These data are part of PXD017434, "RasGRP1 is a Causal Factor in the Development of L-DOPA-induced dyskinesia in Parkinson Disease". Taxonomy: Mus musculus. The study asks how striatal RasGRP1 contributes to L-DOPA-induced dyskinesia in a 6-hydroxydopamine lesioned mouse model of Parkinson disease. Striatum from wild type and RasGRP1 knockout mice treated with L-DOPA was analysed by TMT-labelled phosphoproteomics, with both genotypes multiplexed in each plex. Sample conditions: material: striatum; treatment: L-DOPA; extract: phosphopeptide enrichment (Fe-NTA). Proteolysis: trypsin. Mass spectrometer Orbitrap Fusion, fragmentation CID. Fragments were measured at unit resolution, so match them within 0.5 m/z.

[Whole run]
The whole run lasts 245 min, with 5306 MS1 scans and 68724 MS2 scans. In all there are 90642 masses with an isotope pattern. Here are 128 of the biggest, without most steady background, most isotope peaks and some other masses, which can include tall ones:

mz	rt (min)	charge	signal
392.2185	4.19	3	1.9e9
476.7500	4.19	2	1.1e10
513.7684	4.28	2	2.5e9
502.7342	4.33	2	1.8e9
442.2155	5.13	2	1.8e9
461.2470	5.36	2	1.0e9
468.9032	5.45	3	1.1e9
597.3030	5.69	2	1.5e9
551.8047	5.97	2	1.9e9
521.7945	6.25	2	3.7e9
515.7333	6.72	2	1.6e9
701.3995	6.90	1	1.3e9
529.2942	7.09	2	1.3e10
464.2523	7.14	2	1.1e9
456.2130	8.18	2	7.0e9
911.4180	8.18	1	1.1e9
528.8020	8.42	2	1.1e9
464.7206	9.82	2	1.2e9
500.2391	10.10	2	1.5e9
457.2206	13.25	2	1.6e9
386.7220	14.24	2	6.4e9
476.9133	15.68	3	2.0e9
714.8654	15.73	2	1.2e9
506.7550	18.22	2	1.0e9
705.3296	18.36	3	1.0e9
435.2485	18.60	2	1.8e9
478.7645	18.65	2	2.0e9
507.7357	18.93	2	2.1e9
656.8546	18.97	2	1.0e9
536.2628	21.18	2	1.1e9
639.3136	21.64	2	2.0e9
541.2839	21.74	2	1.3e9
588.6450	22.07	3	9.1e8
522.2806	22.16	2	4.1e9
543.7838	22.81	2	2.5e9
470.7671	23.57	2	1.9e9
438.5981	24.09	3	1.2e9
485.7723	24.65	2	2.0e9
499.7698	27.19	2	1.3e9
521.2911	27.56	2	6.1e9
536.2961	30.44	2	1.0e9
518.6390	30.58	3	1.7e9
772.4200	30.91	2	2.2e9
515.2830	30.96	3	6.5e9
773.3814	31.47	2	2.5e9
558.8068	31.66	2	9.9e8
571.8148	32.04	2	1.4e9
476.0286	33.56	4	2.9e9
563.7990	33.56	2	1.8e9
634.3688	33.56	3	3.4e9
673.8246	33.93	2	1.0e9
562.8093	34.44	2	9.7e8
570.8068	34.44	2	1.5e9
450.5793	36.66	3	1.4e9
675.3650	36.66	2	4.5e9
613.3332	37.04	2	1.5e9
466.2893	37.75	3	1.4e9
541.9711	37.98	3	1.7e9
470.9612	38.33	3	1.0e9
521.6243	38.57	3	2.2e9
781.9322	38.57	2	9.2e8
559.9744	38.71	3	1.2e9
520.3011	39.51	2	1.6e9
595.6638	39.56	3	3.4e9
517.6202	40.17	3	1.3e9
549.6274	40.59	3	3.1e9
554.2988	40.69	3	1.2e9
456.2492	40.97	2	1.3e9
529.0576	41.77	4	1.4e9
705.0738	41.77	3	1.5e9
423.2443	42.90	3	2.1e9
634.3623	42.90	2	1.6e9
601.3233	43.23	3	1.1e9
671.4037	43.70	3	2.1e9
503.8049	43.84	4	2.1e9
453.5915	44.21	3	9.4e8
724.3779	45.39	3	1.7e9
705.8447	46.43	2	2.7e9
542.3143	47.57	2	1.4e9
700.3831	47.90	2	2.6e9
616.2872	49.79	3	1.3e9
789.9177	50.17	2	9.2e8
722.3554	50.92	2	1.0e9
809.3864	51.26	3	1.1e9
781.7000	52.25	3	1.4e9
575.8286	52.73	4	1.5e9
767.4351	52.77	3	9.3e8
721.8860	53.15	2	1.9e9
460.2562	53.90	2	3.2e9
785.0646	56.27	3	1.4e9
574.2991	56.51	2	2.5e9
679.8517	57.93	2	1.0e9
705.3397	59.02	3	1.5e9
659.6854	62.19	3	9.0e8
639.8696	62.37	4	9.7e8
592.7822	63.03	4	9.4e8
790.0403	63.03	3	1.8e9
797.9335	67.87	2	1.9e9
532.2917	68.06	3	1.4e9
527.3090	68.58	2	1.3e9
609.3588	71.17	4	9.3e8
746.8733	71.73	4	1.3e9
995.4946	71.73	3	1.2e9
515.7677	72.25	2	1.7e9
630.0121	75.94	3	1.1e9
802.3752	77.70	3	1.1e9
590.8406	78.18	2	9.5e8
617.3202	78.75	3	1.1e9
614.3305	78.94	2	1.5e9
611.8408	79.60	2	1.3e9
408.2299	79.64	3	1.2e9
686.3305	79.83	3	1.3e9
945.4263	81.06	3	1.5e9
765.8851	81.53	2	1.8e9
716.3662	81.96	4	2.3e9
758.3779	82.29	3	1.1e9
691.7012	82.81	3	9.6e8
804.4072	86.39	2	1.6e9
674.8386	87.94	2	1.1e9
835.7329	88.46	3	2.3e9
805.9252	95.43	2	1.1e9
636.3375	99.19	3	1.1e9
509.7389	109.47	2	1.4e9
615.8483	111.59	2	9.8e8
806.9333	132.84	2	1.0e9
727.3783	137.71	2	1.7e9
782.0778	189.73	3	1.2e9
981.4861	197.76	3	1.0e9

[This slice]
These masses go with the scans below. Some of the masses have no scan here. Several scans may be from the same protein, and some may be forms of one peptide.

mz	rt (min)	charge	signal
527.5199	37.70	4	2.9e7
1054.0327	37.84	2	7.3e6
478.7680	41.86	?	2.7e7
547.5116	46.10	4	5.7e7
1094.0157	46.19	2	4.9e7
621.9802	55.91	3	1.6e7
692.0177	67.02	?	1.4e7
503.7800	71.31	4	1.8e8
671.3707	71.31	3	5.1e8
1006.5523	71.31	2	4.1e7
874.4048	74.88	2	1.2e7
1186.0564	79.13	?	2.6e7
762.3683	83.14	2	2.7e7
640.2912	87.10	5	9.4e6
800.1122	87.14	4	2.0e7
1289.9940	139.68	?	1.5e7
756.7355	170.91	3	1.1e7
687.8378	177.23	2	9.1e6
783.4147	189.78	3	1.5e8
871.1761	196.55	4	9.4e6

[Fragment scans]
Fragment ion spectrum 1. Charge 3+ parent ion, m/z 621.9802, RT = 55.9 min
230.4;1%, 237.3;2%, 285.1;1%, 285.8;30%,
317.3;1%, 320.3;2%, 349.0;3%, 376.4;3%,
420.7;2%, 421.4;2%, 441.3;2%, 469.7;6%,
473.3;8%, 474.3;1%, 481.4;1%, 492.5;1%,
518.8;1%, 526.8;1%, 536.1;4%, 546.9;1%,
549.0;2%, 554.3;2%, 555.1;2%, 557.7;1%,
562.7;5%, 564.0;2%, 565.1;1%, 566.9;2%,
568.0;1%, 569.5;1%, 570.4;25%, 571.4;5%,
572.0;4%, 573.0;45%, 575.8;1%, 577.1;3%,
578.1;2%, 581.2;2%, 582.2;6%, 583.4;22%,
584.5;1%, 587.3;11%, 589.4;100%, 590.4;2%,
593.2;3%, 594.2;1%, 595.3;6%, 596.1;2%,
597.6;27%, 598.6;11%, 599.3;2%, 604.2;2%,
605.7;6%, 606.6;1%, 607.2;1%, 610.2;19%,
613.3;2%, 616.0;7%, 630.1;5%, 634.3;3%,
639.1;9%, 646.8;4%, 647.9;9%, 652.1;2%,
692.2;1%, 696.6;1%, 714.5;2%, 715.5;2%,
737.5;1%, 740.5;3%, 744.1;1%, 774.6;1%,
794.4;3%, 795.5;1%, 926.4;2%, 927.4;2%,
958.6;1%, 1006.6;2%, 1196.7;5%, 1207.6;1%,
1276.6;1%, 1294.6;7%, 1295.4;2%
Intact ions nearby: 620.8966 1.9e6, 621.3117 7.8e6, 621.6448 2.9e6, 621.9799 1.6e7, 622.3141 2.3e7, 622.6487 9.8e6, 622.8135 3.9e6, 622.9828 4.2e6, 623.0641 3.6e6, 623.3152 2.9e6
Possible sequences: {"[+229.1629]-SPGTPAGEGSGS[+79.9663]PPK[+229.1629]": "low", "[+229.1629]-SPGTPAGEGS[+79.9663]GSPPK[+229.1629]": "low"}
Same sequence; the site is what is uncertain.
Protein: Alpha-adducin (Add1, Q9QYC0)
Labelled peaks under the best match: 285.8 y(3)(2+), 349.0 y(5)-98(2+), 376.4 y(1), 469.7 y(7)(2+), 473.3 y(2), 474.3 y(2)+i, 562.7 y(9)(2+), 570.4 y(3), 571.4 y(3)+i, 589.4 parent-98(3+), 639.1 b(12)-18(2+), 646.8 y(11)(2+), 647.9 b(12)(2+), 740.5 b(6), 794.4 y(5), 795.5 y(5)+i, 926.4 b(8), 1196.7 b(12)-98, 1294.6 b(12), 1295.4 b(12)+i

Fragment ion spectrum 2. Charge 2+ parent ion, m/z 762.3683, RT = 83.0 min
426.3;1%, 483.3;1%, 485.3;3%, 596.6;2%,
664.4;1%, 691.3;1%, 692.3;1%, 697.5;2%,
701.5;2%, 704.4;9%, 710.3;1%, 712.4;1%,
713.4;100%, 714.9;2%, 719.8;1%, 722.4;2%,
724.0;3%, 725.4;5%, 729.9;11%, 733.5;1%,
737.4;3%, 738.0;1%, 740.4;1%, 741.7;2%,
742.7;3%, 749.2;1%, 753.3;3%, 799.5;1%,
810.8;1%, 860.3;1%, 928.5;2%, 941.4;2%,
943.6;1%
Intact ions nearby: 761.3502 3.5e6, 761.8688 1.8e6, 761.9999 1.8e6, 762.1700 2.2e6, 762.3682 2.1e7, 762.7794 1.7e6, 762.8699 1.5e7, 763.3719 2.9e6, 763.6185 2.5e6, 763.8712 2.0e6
Possible sequences: {"[+229.1629]-SVS[+79.9663]TDELGPPGR": "low", "[+229.1629]-S[+79.9663]VSTDELGPPGR": "very low"}
Same sequence; the site is what is uncertain.
Protein: Phospholipid phosphatase-related protein type 3 (Plppr3, Q7TPB0)
Labelled peaks under the best match: 485.3 b(3)-98, 701.5 b(5)-98, 713.4 parent-98(2+), 725.4 y(7), 753.3 parent-18(2+), 943.6 b(7)-98

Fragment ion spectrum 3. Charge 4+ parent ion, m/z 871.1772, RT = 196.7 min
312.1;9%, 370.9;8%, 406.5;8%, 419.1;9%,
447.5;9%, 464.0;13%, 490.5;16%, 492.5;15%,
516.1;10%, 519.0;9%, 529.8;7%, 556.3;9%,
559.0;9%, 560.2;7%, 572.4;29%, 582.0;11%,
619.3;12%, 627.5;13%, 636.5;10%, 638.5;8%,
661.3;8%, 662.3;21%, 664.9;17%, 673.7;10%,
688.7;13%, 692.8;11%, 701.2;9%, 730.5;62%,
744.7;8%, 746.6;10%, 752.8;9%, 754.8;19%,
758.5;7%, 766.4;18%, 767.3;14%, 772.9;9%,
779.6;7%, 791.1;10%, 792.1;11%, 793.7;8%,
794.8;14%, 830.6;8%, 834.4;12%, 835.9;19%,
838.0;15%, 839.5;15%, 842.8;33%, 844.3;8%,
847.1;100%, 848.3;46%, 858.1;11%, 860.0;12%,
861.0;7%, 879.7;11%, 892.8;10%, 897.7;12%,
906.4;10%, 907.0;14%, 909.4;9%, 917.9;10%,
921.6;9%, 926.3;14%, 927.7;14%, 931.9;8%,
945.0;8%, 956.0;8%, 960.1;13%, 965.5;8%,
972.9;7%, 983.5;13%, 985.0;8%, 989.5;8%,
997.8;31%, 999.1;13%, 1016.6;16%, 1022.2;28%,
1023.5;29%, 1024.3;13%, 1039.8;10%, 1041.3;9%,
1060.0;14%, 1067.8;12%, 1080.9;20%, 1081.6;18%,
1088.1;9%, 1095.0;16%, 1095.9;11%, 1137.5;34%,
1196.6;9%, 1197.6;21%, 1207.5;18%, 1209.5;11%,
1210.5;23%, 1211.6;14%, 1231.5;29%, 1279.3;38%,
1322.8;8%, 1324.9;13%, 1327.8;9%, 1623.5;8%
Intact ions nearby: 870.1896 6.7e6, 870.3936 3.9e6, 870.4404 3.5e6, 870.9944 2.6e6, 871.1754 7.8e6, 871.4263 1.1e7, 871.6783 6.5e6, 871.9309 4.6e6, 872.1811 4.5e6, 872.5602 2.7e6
Possible sequences: {"[+229.1629]-SPGTPAGEGSGS[+79.9663]PPK[+229.1629]WQIGEQEFEALMR": "moderate", "[+229.1629]-SPGTPAGEGS[+79.9663]GSPPK[+229.1629]WQIGEQEFEALMR": "very low"}
Same sequence; the site is what is uncertain.
Protein: Alpha-adducin (Add1, Q9QYC0)
Labelled peaks under the best match: 419.1 y(3), 490.5 y(4), 572.4 b(4), 619.3 y(5), 730.5 y(16)(3+), 744.7 b(14)(2+), 766.4 y(6), 779.6 b(7)-18, 847.1 parent-98(4+), 983.5 b(9), 997.8 y(14)(2+), 1016.6 b(16)(2+), 1023.5 y(8), 1024.3 y(8)+i, 1080.9 b(17)(2+), 1088.1 b(18)-98(2+), 1137.5 b(18)(2+), 1196.6 b(12)-98, 1209.5 y(10)

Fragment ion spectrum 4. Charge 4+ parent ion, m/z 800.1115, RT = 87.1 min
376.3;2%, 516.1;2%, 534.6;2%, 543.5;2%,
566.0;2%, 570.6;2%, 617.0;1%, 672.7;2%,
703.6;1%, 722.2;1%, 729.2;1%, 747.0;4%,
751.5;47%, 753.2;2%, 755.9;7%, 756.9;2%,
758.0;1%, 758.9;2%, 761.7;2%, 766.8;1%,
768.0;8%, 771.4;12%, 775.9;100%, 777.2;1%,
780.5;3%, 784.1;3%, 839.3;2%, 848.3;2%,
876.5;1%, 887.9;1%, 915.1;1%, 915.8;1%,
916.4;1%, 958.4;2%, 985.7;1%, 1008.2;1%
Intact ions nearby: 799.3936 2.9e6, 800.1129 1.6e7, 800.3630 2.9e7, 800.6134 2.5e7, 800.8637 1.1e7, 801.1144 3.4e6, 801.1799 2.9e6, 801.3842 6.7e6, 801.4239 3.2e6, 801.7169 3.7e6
Possible sequences: {"[+229.1629]-LK[+229.1629]FS[+79.9663]DEEDGRDS[+79.9663]DEEGAEGHK[+229.1629]": "high"}
Protein: Protein PRRC2A (Prrc2a, Q7TSC1)
Labelled peaks: 775.9 parent-98(4+), 780.5 b(9)(2+)

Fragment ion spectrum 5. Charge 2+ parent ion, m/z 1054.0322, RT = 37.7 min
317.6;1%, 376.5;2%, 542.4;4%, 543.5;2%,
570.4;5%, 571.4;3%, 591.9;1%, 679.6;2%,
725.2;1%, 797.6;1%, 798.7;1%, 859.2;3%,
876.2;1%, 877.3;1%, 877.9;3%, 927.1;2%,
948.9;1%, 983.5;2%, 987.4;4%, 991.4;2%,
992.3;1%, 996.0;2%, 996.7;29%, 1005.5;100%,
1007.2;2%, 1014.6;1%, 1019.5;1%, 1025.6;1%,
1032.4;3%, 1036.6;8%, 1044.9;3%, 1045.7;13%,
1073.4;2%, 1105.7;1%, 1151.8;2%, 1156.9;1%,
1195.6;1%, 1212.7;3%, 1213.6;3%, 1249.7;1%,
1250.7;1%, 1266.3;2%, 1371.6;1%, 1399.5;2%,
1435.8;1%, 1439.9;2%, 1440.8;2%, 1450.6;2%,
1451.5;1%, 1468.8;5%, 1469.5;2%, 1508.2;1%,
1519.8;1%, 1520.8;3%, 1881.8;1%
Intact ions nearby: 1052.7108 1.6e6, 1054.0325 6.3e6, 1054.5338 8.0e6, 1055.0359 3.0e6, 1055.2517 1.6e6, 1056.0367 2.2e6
Possible sequences: {"[+229.1629]-SRS[+79.9663]PGTPAGEGSGSPPK[+229.1629]": "moderate", "[+229.1629]-SRSPGT[+79.9663]PAGEGSGSPPK[+229.1629]": "very low", "[+229.1629]-S[+79.9663]RSPGTPAGEGSGSPPK[+229.1629]": "very low"}
Same sequence; the site is what is uncertain.
Protein: Alpha-adducin (Add1, Q9QYC0)
Labelled peaks under the best match: 542.4 b(3)-98, 570.4 y(3), 571.4 y(3)+i, 797.6 b(6)-98, 987.4 y(8), 1005.5 parent-98(2+), 1151.8 b(10)-98, 1212.7 y(11), 1213.6 y(11)+i, 1249.7 b(10), 1250.7 b(10)+i, 1439.9 b(14)-98, 1440.8 b(14)-98+i, 1520.8 b(14)-17

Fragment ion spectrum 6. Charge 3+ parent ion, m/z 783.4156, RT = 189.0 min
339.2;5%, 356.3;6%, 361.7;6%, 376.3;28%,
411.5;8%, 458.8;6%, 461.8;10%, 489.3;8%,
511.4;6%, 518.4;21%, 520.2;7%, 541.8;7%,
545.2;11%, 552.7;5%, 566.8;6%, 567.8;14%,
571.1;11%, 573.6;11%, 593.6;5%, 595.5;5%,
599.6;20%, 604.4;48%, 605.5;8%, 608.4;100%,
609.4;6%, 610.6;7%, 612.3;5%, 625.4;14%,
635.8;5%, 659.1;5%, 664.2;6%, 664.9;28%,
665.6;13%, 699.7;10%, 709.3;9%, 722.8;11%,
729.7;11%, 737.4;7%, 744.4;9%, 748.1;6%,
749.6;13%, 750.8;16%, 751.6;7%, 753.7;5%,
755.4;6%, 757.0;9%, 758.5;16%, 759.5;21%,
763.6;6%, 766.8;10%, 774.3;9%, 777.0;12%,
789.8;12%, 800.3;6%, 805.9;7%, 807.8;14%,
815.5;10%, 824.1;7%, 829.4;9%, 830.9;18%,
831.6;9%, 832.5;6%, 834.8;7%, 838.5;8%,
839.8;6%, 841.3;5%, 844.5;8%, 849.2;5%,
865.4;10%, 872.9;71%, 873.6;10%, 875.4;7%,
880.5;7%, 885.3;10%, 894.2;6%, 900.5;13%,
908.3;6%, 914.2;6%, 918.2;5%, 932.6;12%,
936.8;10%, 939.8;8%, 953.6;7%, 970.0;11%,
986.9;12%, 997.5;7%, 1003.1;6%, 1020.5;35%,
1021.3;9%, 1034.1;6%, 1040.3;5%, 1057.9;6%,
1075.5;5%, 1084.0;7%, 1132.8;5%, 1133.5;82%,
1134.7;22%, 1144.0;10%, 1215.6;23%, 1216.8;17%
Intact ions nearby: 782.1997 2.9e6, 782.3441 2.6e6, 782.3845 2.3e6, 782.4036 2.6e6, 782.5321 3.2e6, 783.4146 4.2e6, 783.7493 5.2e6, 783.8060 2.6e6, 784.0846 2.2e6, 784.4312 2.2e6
Possible sequences: {"[+229.1629]-GPAST[+79.9663]PAELPWTNIDLK[+229.1629]": "low", "[+229.1629]-GPAS[+79.9663]TPAELPWTNIDLK[+229.1629]": "low"}
Same sequence; the site is what is uncertain.
Protein: Tectonin beta-propeller repeat-containing protein 1 (Tecpr1, Q80VP0)
Labelled peaks under the best match: 356.3 a(2), 376.3 y(1), 461.8 b(8)-98(2+), 489.3 y(2), 518.4 b(9)-98(2+), 567.8 b(9)(2+), 604.4 y(3), 605.5 y(3)+i, 608.4 y(8)(2+), 625.4 b(5)-98, 664.9 y(9)(2+), 709.3 b(11)(2+), 729.7 y(10)(2+), 759.5 b(12)(2+), 824.1 b(14)-98(2+), 831.6 y(5), 832.5 y(5)+i, 872.9 b(14)(2+), 932.6 y(6), 986.9 b(16)(2+), 1020.5 b(8), 1021.3 b(8)+i, 1133.5 b(9), 1134.7 b(9)+i, 1215.6 y(8), 1216.8 y(8)+i

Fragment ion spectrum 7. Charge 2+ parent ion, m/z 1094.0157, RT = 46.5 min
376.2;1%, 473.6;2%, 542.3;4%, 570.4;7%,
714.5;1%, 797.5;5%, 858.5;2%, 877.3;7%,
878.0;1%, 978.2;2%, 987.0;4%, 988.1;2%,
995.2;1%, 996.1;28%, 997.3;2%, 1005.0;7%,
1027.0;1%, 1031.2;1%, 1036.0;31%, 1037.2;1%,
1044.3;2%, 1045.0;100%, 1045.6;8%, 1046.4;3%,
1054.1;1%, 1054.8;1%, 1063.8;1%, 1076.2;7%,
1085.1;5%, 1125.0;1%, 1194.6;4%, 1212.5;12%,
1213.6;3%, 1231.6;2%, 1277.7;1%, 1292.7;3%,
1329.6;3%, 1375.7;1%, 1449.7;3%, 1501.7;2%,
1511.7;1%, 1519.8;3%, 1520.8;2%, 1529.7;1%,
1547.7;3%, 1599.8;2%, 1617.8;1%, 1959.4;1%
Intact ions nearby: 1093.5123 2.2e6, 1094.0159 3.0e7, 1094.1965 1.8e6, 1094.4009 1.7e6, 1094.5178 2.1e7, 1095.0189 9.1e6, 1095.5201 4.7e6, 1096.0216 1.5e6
Possible sequences: {"[+229.1629]-SRS[+79.9663]PGT[+79.9663]PAGEGSGSPPK[+229.1629]": "moderate", "[+229.1629]-S[+79.9663]RSPGT[+79.9663]PAGEGSGSPPK[+229.1629]": "very low"}
Same sequence; the site is what is uncertain.
Protein: Alpha-adducin (Add1, Q9QYC0)
Labelled peaks under the best match: 376.2 y(1), 542.3 b(3)-98, 570.4 y(3), 714.5 y(5), 858.5 y(7), 877.3 b(6)-98, 1045.0 parent-98(2+), 1045.6 b(8)-98, 1085.1 parent-18(2+), 1194.6 y(11)-18, 1212.5 y(11), 1213.6 y(11)+i, 1231.6 b(10)-98, 1329.6 b(10), 1449.7 y(14)-98, 1519.8 b(14)-98, 1520.8 b(14)-98+i, 1547.7 y(14), 1599.8 b(14)-18

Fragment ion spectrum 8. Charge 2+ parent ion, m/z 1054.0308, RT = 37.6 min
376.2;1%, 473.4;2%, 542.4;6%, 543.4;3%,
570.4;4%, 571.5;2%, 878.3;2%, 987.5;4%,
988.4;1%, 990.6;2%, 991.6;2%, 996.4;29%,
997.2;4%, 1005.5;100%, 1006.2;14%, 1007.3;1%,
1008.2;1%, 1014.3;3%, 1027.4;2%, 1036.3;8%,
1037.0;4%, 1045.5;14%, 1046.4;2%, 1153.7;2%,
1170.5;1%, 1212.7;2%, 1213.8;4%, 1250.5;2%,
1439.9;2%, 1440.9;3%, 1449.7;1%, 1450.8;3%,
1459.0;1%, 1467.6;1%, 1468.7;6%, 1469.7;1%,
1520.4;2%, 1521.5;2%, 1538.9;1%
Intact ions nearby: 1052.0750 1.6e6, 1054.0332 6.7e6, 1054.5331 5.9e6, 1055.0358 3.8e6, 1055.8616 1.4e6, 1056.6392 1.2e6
Possible sequences: {"[+229.1629]-SRS[+79.9663]PGTPAGEGSGSPPK[+229.1629]": "low", "[+229.1629]-SRSPGT[+79.9663]PAGEGSGSPPK[+229.1629]": "very low", "[+229.1629]-S[+79.9663]RSPGTPAGEGSGSPPK[+229.1629]": "very low"}
Same sequence; the site is what is uncertain.
Protein: Alpha-adducin (Add1, Q9QYC0)
Labelled peaks under the best match: 542.4 b(3)-98, 543.4 b(3)-98+i, 570.4 y(3), 571.5 y(3)+i, 878.3 b(6)-17, 987.5 y(8), 988.4 y(8)+i, 1005.5 parent-98(2+), 1212.7 y(11), 1439.9 b(14)-98

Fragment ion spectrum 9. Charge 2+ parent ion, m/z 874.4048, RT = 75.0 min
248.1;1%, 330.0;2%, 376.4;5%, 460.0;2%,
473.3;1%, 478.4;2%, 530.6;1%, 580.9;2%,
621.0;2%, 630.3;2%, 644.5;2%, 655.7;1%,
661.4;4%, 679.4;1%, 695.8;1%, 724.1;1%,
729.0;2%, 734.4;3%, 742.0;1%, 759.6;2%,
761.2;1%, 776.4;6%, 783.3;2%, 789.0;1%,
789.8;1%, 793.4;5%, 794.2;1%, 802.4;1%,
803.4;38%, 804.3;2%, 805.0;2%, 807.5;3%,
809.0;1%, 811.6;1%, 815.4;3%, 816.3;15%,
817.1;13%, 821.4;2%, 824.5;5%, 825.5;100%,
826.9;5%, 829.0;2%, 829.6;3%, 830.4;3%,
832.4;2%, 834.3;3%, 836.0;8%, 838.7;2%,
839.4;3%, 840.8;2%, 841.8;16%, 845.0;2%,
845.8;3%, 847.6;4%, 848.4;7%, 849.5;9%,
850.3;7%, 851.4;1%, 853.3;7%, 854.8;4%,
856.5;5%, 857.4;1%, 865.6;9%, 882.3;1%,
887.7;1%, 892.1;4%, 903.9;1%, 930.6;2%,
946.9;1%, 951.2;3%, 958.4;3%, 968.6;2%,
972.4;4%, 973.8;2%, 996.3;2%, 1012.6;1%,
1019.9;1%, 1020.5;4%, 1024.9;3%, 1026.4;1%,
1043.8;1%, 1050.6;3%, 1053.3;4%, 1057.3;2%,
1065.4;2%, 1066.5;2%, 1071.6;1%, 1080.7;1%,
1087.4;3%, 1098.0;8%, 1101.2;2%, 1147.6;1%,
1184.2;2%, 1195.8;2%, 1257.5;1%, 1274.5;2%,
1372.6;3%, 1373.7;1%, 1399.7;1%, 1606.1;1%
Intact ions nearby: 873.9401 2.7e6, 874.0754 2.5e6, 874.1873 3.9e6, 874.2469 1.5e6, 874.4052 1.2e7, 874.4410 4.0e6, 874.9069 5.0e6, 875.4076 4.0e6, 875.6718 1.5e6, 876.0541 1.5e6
Possible sequences: {"[+229.1629]-TETS[+79.9663]EDDLGDK[+229.1629]": "low", "[+229.1629]-TET[+79.9663]SEDDLGDK[+229.1629]": "low", "[+229.1629]-T[+79.9663]ETSEDDLGDK[+229.1629]": "very low"}
Same sequence; the site is what is uncertain.
Protein: Receptor expression-enhancing protein 2 (Reep2, Q8VCD6)
Labelled peaks under the best match: 376.4 y(1), 630.3 b(4)-98, 661.4 y(4), 776.4 y(5), 825.5 parent-98(2+), 839.4 b(5)-18, 865.6 parent-18(2+), 972.4 b(6), 1020.5 y(7), 1087.4 b(7), 1274.5 b(10)-98, 1372.6 b(10), 1373.7 b(10)+i

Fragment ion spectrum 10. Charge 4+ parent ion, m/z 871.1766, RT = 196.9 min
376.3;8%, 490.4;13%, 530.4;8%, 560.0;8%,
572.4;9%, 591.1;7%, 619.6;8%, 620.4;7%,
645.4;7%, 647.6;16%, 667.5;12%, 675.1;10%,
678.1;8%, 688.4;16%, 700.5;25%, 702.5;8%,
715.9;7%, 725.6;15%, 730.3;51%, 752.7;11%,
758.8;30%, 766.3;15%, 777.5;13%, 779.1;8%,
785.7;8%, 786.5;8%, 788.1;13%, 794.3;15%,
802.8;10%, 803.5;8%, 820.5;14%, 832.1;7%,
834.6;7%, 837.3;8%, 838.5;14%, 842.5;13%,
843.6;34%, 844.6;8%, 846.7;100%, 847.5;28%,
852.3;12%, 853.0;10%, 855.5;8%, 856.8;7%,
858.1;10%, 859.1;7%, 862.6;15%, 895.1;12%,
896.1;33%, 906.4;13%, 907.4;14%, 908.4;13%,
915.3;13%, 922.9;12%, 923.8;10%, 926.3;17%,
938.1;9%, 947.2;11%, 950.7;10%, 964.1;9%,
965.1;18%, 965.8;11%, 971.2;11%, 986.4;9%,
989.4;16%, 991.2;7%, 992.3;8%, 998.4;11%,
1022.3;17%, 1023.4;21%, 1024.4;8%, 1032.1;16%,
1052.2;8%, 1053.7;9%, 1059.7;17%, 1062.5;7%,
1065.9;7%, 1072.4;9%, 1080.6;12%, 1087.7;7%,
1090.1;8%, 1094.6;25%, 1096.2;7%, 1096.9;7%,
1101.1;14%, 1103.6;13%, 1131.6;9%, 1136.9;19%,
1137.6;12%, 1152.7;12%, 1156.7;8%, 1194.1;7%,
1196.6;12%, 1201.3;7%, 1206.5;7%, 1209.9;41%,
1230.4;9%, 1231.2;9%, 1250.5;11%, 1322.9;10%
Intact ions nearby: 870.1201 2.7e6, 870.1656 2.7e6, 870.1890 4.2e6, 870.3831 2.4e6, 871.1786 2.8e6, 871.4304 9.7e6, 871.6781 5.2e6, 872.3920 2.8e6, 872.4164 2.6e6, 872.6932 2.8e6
Possible sequences: {"[+229.1629]-SPGTPAGEGSGS[+79.9663]PPK[+229.1629]WQIGEQEFEALMR": "low", "[+229.1629]-SPGT[+79.9663]PAGEGSGSPPK[+229.1629]WQIGEQEFEALMR": "very low", "[+229.1629]-SPGTPAGEGS[+79.9663]GSPPK[+229.1629]WQIGEQEFEALMR": "very low", "[+229.1629]-S[+79.9663]PGTPAGEGSGSPPK[+229.1629]WQIGEQEFEALMR": "very low"}
Same sequence; the site is what is uncertain.
Protein: Alpha-adducin (Add1, Q9QYC0)
Labelled peaks under the best match: 730.3 y(16)(3+), 766.3 y(6), 846.7 parent-98(4+), 896.1 y(21)(3+), 926.3 b(8), 1023.4 y(8), 1024.4 y(8)+i, 1080.6 b(17)(2+), 1094.6 y(16)(2+), 1136.9 b(18)(2+), 1156.7 b(19)-18(2+), 1201.3 y(19)-98(2+), 1206.5 y(18)(2+)

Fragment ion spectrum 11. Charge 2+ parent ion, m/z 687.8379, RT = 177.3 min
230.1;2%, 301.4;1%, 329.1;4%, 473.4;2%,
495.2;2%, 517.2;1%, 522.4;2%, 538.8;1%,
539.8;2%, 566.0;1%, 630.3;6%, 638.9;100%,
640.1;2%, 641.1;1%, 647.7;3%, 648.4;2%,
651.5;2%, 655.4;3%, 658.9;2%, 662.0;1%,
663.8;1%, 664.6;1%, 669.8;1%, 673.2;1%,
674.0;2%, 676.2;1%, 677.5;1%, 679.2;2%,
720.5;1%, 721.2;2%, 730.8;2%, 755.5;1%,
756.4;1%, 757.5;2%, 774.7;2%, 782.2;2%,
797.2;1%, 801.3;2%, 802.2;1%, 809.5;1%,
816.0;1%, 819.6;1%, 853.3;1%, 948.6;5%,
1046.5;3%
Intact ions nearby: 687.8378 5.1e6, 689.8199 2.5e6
Possible sequences: {"[+229.1629]-VPS[+79.9663]MESLFR": "low"}
Protein: Golgin subfamily A member 4 (Golga4, Q91VW5), if the peptide is right
Labelled peaks: 329.1 b(1), 495.2 b(3)-98, 638.9 parent-98(2+), 651.5 y(5), 755.5 b(5)-98, 948.6 y(8)-98, 1046.5 y(8)

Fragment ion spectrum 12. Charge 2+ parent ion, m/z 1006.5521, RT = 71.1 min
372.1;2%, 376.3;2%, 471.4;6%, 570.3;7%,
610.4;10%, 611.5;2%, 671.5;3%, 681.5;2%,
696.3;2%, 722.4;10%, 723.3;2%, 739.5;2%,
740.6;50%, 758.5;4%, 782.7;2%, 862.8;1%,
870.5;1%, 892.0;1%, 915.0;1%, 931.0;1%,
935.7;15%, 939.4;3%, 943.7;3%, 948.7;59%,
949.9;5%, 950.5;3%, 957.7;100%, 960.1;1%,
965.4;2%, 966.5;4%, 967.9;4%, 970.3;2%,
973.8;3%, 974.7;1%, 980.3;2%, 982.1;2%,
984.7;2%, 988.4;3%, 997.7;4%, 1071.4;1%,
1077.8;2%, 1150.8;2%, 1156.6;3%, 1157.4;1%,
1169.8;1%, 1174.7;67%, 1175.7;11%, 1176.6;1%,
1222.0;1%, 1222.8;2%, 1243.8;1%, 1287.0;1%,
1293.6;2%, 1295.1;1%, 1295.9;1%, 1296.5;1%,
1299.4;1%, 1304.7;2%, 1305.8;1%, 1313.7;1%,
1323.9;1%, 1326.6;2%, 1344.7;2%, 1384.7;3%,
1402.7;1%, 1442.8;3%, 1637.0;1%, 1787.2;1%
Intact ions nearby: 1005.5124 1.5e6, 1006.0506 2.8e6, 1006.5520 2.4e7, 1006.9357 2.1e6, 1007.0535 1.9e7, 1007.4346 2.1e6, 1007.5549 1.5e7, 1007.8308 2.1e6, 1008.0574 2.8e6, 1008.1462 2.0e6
Possible sequences: {"[+229.1629]-AAVVTS[+79.9663]PPPTTAPHK[+229.1629]": "very high"}
Protein: Alpha-adducin (Add1, Q9QYC0)
Labelled peaks: 372.1 b(2), 376.3 y(1), 471.4 b(3), 570.3 b(4), 610.4 y(3), 611.5 y(3)+i, 671.5 b(5), 681.5 y(4), 740.6 b(6)-98, 935.7 b(7), 957.7 parent-98(2+), 997.7 parent-18(2+), 1077.8 y(8), 1156.6 y(9)-18, 1157.4 y(9)-18+i, 1174.7 y(9), 1175.7 y(9)+i, 1243.8 y(10)-98, 1304.7 b(12)-98, 1305.8 b(12)-98+i, 1344.7 y(11)-98, 1384.7 b(12)-18, 1442.8 y(11)

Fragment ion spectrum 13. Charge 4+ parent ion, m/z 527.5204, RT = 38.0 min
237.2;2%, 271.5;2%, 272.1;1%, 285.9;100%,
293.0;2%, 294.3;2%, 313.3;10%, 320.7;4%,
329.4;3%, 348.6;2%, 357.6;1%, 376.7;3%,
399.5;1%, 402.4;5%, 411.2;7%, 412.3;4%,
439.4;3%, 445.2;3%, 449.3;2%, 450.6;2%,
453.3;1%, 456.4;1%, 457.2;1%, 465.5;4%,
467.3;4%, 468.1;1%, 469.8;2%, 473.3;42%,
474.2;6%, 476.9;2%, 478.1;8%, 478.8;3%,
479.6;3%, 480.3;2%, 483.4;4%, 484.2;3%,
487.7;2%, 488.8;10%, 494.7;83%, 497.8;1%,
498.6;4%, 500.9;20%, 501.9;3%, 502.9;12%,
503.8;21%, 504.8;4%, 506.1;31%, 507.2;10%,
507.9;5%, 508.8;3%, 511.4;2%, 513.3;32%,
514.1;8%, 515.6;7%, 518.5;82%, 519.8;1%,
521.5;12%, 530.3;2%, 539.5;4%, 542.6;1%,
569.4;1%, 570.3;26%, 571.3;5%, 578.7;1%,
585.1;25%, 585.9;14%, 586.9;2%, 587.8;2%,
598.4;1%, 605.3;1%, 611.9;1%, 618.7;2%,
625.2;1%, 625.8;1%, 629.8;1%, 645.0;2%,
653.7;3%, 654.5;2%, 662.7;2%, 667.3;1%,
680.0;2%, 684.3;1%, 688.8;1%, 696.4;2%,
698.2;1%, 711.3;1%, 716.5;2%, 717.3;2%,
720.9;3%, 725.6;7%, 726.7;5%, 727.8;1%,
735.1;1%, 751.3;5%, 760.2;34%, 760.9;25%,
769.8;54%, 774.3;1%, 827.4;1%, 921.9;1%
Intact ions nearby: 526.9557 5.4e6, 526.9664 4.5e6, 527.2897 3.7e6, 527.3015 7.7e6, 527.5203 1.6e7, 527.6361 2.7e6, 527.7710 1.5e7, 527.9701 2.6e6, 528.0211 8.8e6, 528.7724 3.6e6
Possible sequences: {"[+229.1629]-SRSPGTPAGEGSGS[+79.9663]PPK[+229.1629]": "low", "[+229.1629]-SRS[+79.9663]PGTPAGEGSGSPPK[+229.1629]": "very low"}
Same sequence; the site is what is uncertain.
Protein: Alpha-adducin (Add1, Q9QYC0)
Labelled peaks under the best match: 285.9 y(3)(2+), 445.2 a(2), 473.3 y(2) or b(2), 570.3 y(3), 571.3 y(3)+i, 585.1 b(10)(2+), 769.8 b(14)(2+)

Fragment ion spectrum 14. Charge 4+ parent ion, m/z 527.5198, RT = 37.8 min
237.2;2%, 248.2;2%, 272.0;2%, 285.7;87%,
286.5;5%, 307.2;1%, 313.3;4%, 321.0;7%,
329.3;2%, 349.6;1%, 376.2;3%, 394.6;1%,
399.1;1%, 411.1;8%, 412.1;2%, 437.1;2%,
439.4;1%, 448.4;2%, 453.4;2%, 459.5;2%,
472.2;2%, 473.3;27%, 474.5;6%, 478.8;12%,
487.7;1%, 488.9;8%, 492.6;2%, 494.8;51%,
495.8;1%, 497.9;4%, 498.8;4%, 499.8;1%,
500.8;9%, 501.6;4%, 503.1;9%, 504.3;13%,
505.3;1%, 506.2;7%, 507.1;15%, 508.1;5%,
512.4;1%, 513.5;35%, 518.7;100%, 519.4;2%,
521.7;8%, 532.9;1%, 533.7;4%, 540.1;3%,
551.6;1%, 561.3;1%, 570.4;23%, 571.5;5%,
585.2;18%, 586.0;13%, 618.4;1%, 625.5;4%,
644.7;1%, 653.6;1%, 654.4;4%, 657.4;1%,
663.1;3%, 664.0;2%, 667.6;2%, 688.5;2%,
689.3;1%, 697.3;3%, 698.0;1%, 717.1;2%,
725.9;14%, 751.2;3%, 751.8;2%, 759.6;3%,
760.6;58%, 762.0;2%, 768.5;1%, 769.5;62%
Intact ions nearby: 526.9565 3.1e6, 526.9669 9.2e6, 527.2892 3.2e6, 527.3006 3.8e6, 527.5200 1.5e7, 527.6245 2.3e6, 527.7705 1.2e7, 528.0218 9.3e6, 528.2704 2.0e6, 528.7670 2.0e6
Possible sequences: {"[+229.1629]-SRS[+79.9663]PGTPAGEGSGSPPK[+229.1629]": "low", "[+229.1629]-SRSPGTPAGEGSGS[+79.9663]PPK[+229.1629]": "very low", "[+229.1629]-SRSPGTPAGEGS[+79.9663]GSPPK[+229.1629]": "very low", "[+229.1629]-SRSPGT[+79.9663]PAGEGSGSPPK[+229.1629]": "very low"}
Same sequence; the site is what is uncertain.
Protein: Alpha-adducin (Add1, Q9QYC0)
Labelled peaks under the best match: 285.7 y(3)(2+), 376.2 y(1), 473.3 y(2) or b(2), 503.1 parent-98(4+), 570.4 y(3), 571.5 y(3)+i, 625.5 b(10)(2+), 760.6 b(14)-18(2+), 769.5 b(14)(2+)

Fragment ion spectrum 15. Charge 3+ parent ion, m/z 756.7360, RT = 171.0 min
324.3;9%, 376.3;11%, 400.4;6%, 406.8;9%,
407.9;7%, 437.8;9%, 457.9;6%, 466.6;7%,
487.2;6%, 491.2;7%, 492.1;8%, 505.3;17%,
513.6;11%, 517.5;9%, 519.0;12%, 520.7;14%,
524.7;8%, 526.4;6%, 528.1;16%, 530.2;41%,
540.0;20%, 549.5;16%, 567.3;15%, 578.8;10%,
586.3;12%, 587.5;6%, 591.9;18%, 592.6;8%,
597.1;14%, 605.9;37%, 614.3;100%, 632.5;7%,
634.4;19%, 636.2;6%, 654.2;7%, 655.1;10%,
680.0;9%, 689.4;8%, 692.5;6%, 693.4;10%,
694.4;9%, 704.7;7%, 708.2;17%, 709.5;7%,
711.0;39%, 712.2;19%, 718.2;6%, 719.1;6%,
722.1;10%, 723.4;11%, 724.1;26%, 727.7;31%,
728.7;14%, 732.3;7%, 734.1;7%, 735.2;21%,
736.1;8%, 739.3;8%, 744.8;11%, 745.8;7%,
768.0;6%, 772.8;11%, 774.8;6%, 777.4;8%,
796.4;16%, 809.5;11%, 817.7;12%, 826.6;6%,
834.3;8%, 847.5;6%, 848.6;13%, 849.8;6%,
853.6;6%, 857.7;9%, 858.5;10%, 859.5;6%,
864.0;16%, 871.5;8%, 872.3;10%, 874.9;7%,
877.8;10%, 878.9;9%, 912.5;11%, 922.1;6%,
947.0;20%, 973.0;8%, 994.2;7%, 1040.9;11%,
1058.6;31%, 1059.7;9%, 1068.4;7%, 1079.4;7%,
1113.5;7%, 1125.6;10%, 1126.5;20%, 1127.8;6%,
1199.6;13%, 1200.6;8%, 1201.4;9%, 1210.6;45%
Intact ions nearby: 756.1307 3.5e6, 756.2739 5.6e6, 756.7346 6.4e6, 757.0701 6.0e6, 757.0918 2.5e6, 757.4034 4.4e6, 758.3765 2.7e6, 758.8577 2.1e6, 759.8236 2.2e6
Possible sequences: {"[+229.1629]-LSHS[+79.9663]DTFIPLLTEEK[+229.1629]": "low", "[+229.1629]-LS[+79.9663]HSDTFIPLLTEEK[+229.1629]": "very low", "[+229.1629]-LSHSDT[+79.9663]FIPLLTEEK[+229.1629]": "very low"}
Same sequence; the site is what is uncertain.
Protein: Voltage-gated potassium channel regulatory subunit KCNF1 (Kcnf1, Q7TSH7)
Labelled peaks under the best match: 376.3 y(1), 505.3 y(2), 530.2 y(7)(2+), 549.5 b(7)(2+), 567.3 b(3), 586.3 y(8)(2+), 605.9 b(8)(2+), 634.4 y(3), 724.1 parent-98(3+), 947.0 b(14)(2+), 1058.6 y(7), 1059.7 y(7)+i, 1210.6 b(8)

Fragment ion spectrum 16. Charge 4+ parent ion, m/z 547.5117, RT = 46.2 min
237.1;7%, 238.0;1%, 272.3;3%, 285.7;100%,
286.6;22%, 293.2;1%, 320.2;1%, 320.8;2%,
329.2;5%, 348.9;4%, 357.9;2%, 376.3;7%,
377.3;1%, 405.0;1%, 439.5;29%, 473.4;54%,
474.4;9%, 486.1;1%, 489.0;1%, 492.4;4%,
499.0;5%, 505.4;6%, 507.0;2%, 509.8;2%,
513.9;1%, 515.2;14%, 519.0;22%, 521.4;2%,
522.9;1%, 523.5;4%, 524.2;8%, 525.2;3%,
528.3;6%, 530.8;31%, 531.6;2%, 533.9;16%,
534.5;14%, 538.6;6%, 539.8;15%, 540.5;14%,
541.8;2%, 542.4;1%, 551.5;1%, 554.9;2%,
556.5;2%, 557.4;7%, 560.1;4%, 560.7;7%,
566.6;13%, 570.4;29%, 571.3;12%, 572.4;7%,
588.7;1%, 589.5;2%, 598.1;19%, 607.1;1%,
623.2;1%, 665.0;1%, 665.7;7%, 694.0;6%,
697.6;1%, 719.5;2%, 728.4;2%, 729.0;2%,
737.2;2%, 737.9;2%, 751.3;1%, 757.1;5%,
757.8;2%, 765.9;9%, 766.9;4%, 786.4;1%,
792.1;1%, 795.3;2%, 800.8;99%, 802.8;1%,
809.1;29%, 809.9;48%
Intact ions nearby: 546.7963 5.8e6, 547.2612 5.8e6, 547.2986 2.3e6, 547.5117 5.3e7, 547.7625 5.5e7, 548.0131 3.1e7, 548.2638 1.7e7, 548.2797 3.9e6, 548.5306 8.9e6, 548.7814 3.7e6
Possible sequences: {"[+229.1629]-SRS[+79.9663]PGT[+79.9663]PAGEGSGSPPK[+229.1629]": "moderate", "[+229.1629]-S[+79.9663]RSPGT[+79.9663]PAGEGSGSPPK[+229.1629]": "very low", "[+229.1629]-SRSPGTPAGEGS[+79.9663]GS[+79.9663]PPK[+229.1629]": "very low"}
Same sequence; the site is what is uncertain.
Protein: Alpha-adducin (Add1, Q9QYC0)
Labelled peaks under the best match: 285.7 y(3)(2+), 376.3 y(1), 377.3 y(1)+i, 439.5 b(6)-98(2+), 473.4 y(2) or b(2), 570.4 y(3), 571.3 y(3)+i, 598.1 y(11)-18(2+), 694.0 b(11)(2+), 809.1 b(15)-98(2+) or y(15)-98(2+)

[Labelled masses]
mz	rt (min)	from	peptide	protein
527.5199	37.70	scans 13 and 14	[+229.1629]-SRSPGTPAGEGSGS[+79.9663]PPK[+229.1629] (site uncertain)	Add1
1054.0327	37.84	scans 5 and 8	[+229.1629]-SRS[+79.9663]PGTPAGEGSGSPPK[+229.1629] (site uncertain)	Add1
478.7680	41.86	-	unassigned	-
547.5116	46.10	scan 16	[+229.1629]-SRS[+79.9663]PGT[+79.9663]PAGEGSGSPPK[+229.1629] (site uncertain)	Add1
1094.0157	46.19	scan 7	[+229.1629]-SRS[+79.9663]PGT[+79.9663]PAGEGSGSPPK[+229.1629] (site uncertain)	Add1
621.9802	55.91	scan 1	[+229.1629]-SPGTPAGEGSGS[+79.9663]PPK[+229.1629] (site uncertain)	Add1
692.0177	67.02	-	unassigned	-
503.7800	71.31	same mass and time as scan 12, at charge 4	[+229.1629]-AAVVTS[+79.9663]PPPTTAPHK[+229.1629]	Add1
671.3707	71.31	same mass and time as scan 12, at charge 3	[+229.1629]-AAVVTS[+79.9663]PPPTTAPHK[+229.1629]	Add1
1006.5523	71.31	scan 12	[+229.1629]-AAVVTS[+79.9663]PPPTTAPHK[+229.1629]	Add1
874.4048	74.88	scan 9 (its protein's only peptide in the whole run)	[+229.1629]-TETS[+79.9663]EDDLGDK[+229.1629] (site uncertain)	Reep2 (rests on one peptide)
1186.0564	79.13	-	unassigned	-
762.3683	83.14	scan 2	[+229.1629]-SVS[+79.9663]TDELGPPGR (site uncertain)	Plppr3
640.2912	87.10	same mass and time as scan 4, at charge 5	[+229.1629]-LK[+229.1629]FS[+79.9663]DEEDGRDS[+79.9663]DEEGAEGHK[+229.1629]	Prrc2a
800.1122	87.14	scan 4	[+229.1629]-LK[+229.1629]FS[+79.9663]DEEDGRDS[+79.9663]DEEGAEGHK[+229.1629]	Prrc2a
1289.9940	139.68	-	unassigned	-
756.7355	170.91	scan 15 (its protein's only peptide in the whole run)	[+229.1629]-LSHS[+79.9663]DTFIPLLTEEK[+229.1629] (site uncertain)	Kcnf1 (rests on one peptide)
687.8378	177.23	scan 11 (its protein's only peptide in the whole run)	[+229.1629]-VPS[+79.9663]MESLFR (only a guess)	Golga4, if the peptide is right (rests on one peptide)
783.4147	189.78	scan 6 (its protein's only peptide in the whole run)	[+229.1629]-GPAST[+79.9663]PAELPWTNIDLK[+229.1629] (site uncertain)	Tecpr1 (rests on one peptide)
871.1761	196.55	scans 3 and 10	[+229.1629]-SPGTPAGEGSGS[+79.9663]PPK[+229.1629]WQIGEQEFEALMR (site uncertain)	Add1

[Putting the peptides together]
- Scans 1, 3, 5, 7, 8, 10, 12, 13, 14 and 16: 4 peptides of Alpha-adducin (Add1, Q9QYC0). These scans cover residues 7-21 and 353-382 of its 735 residues.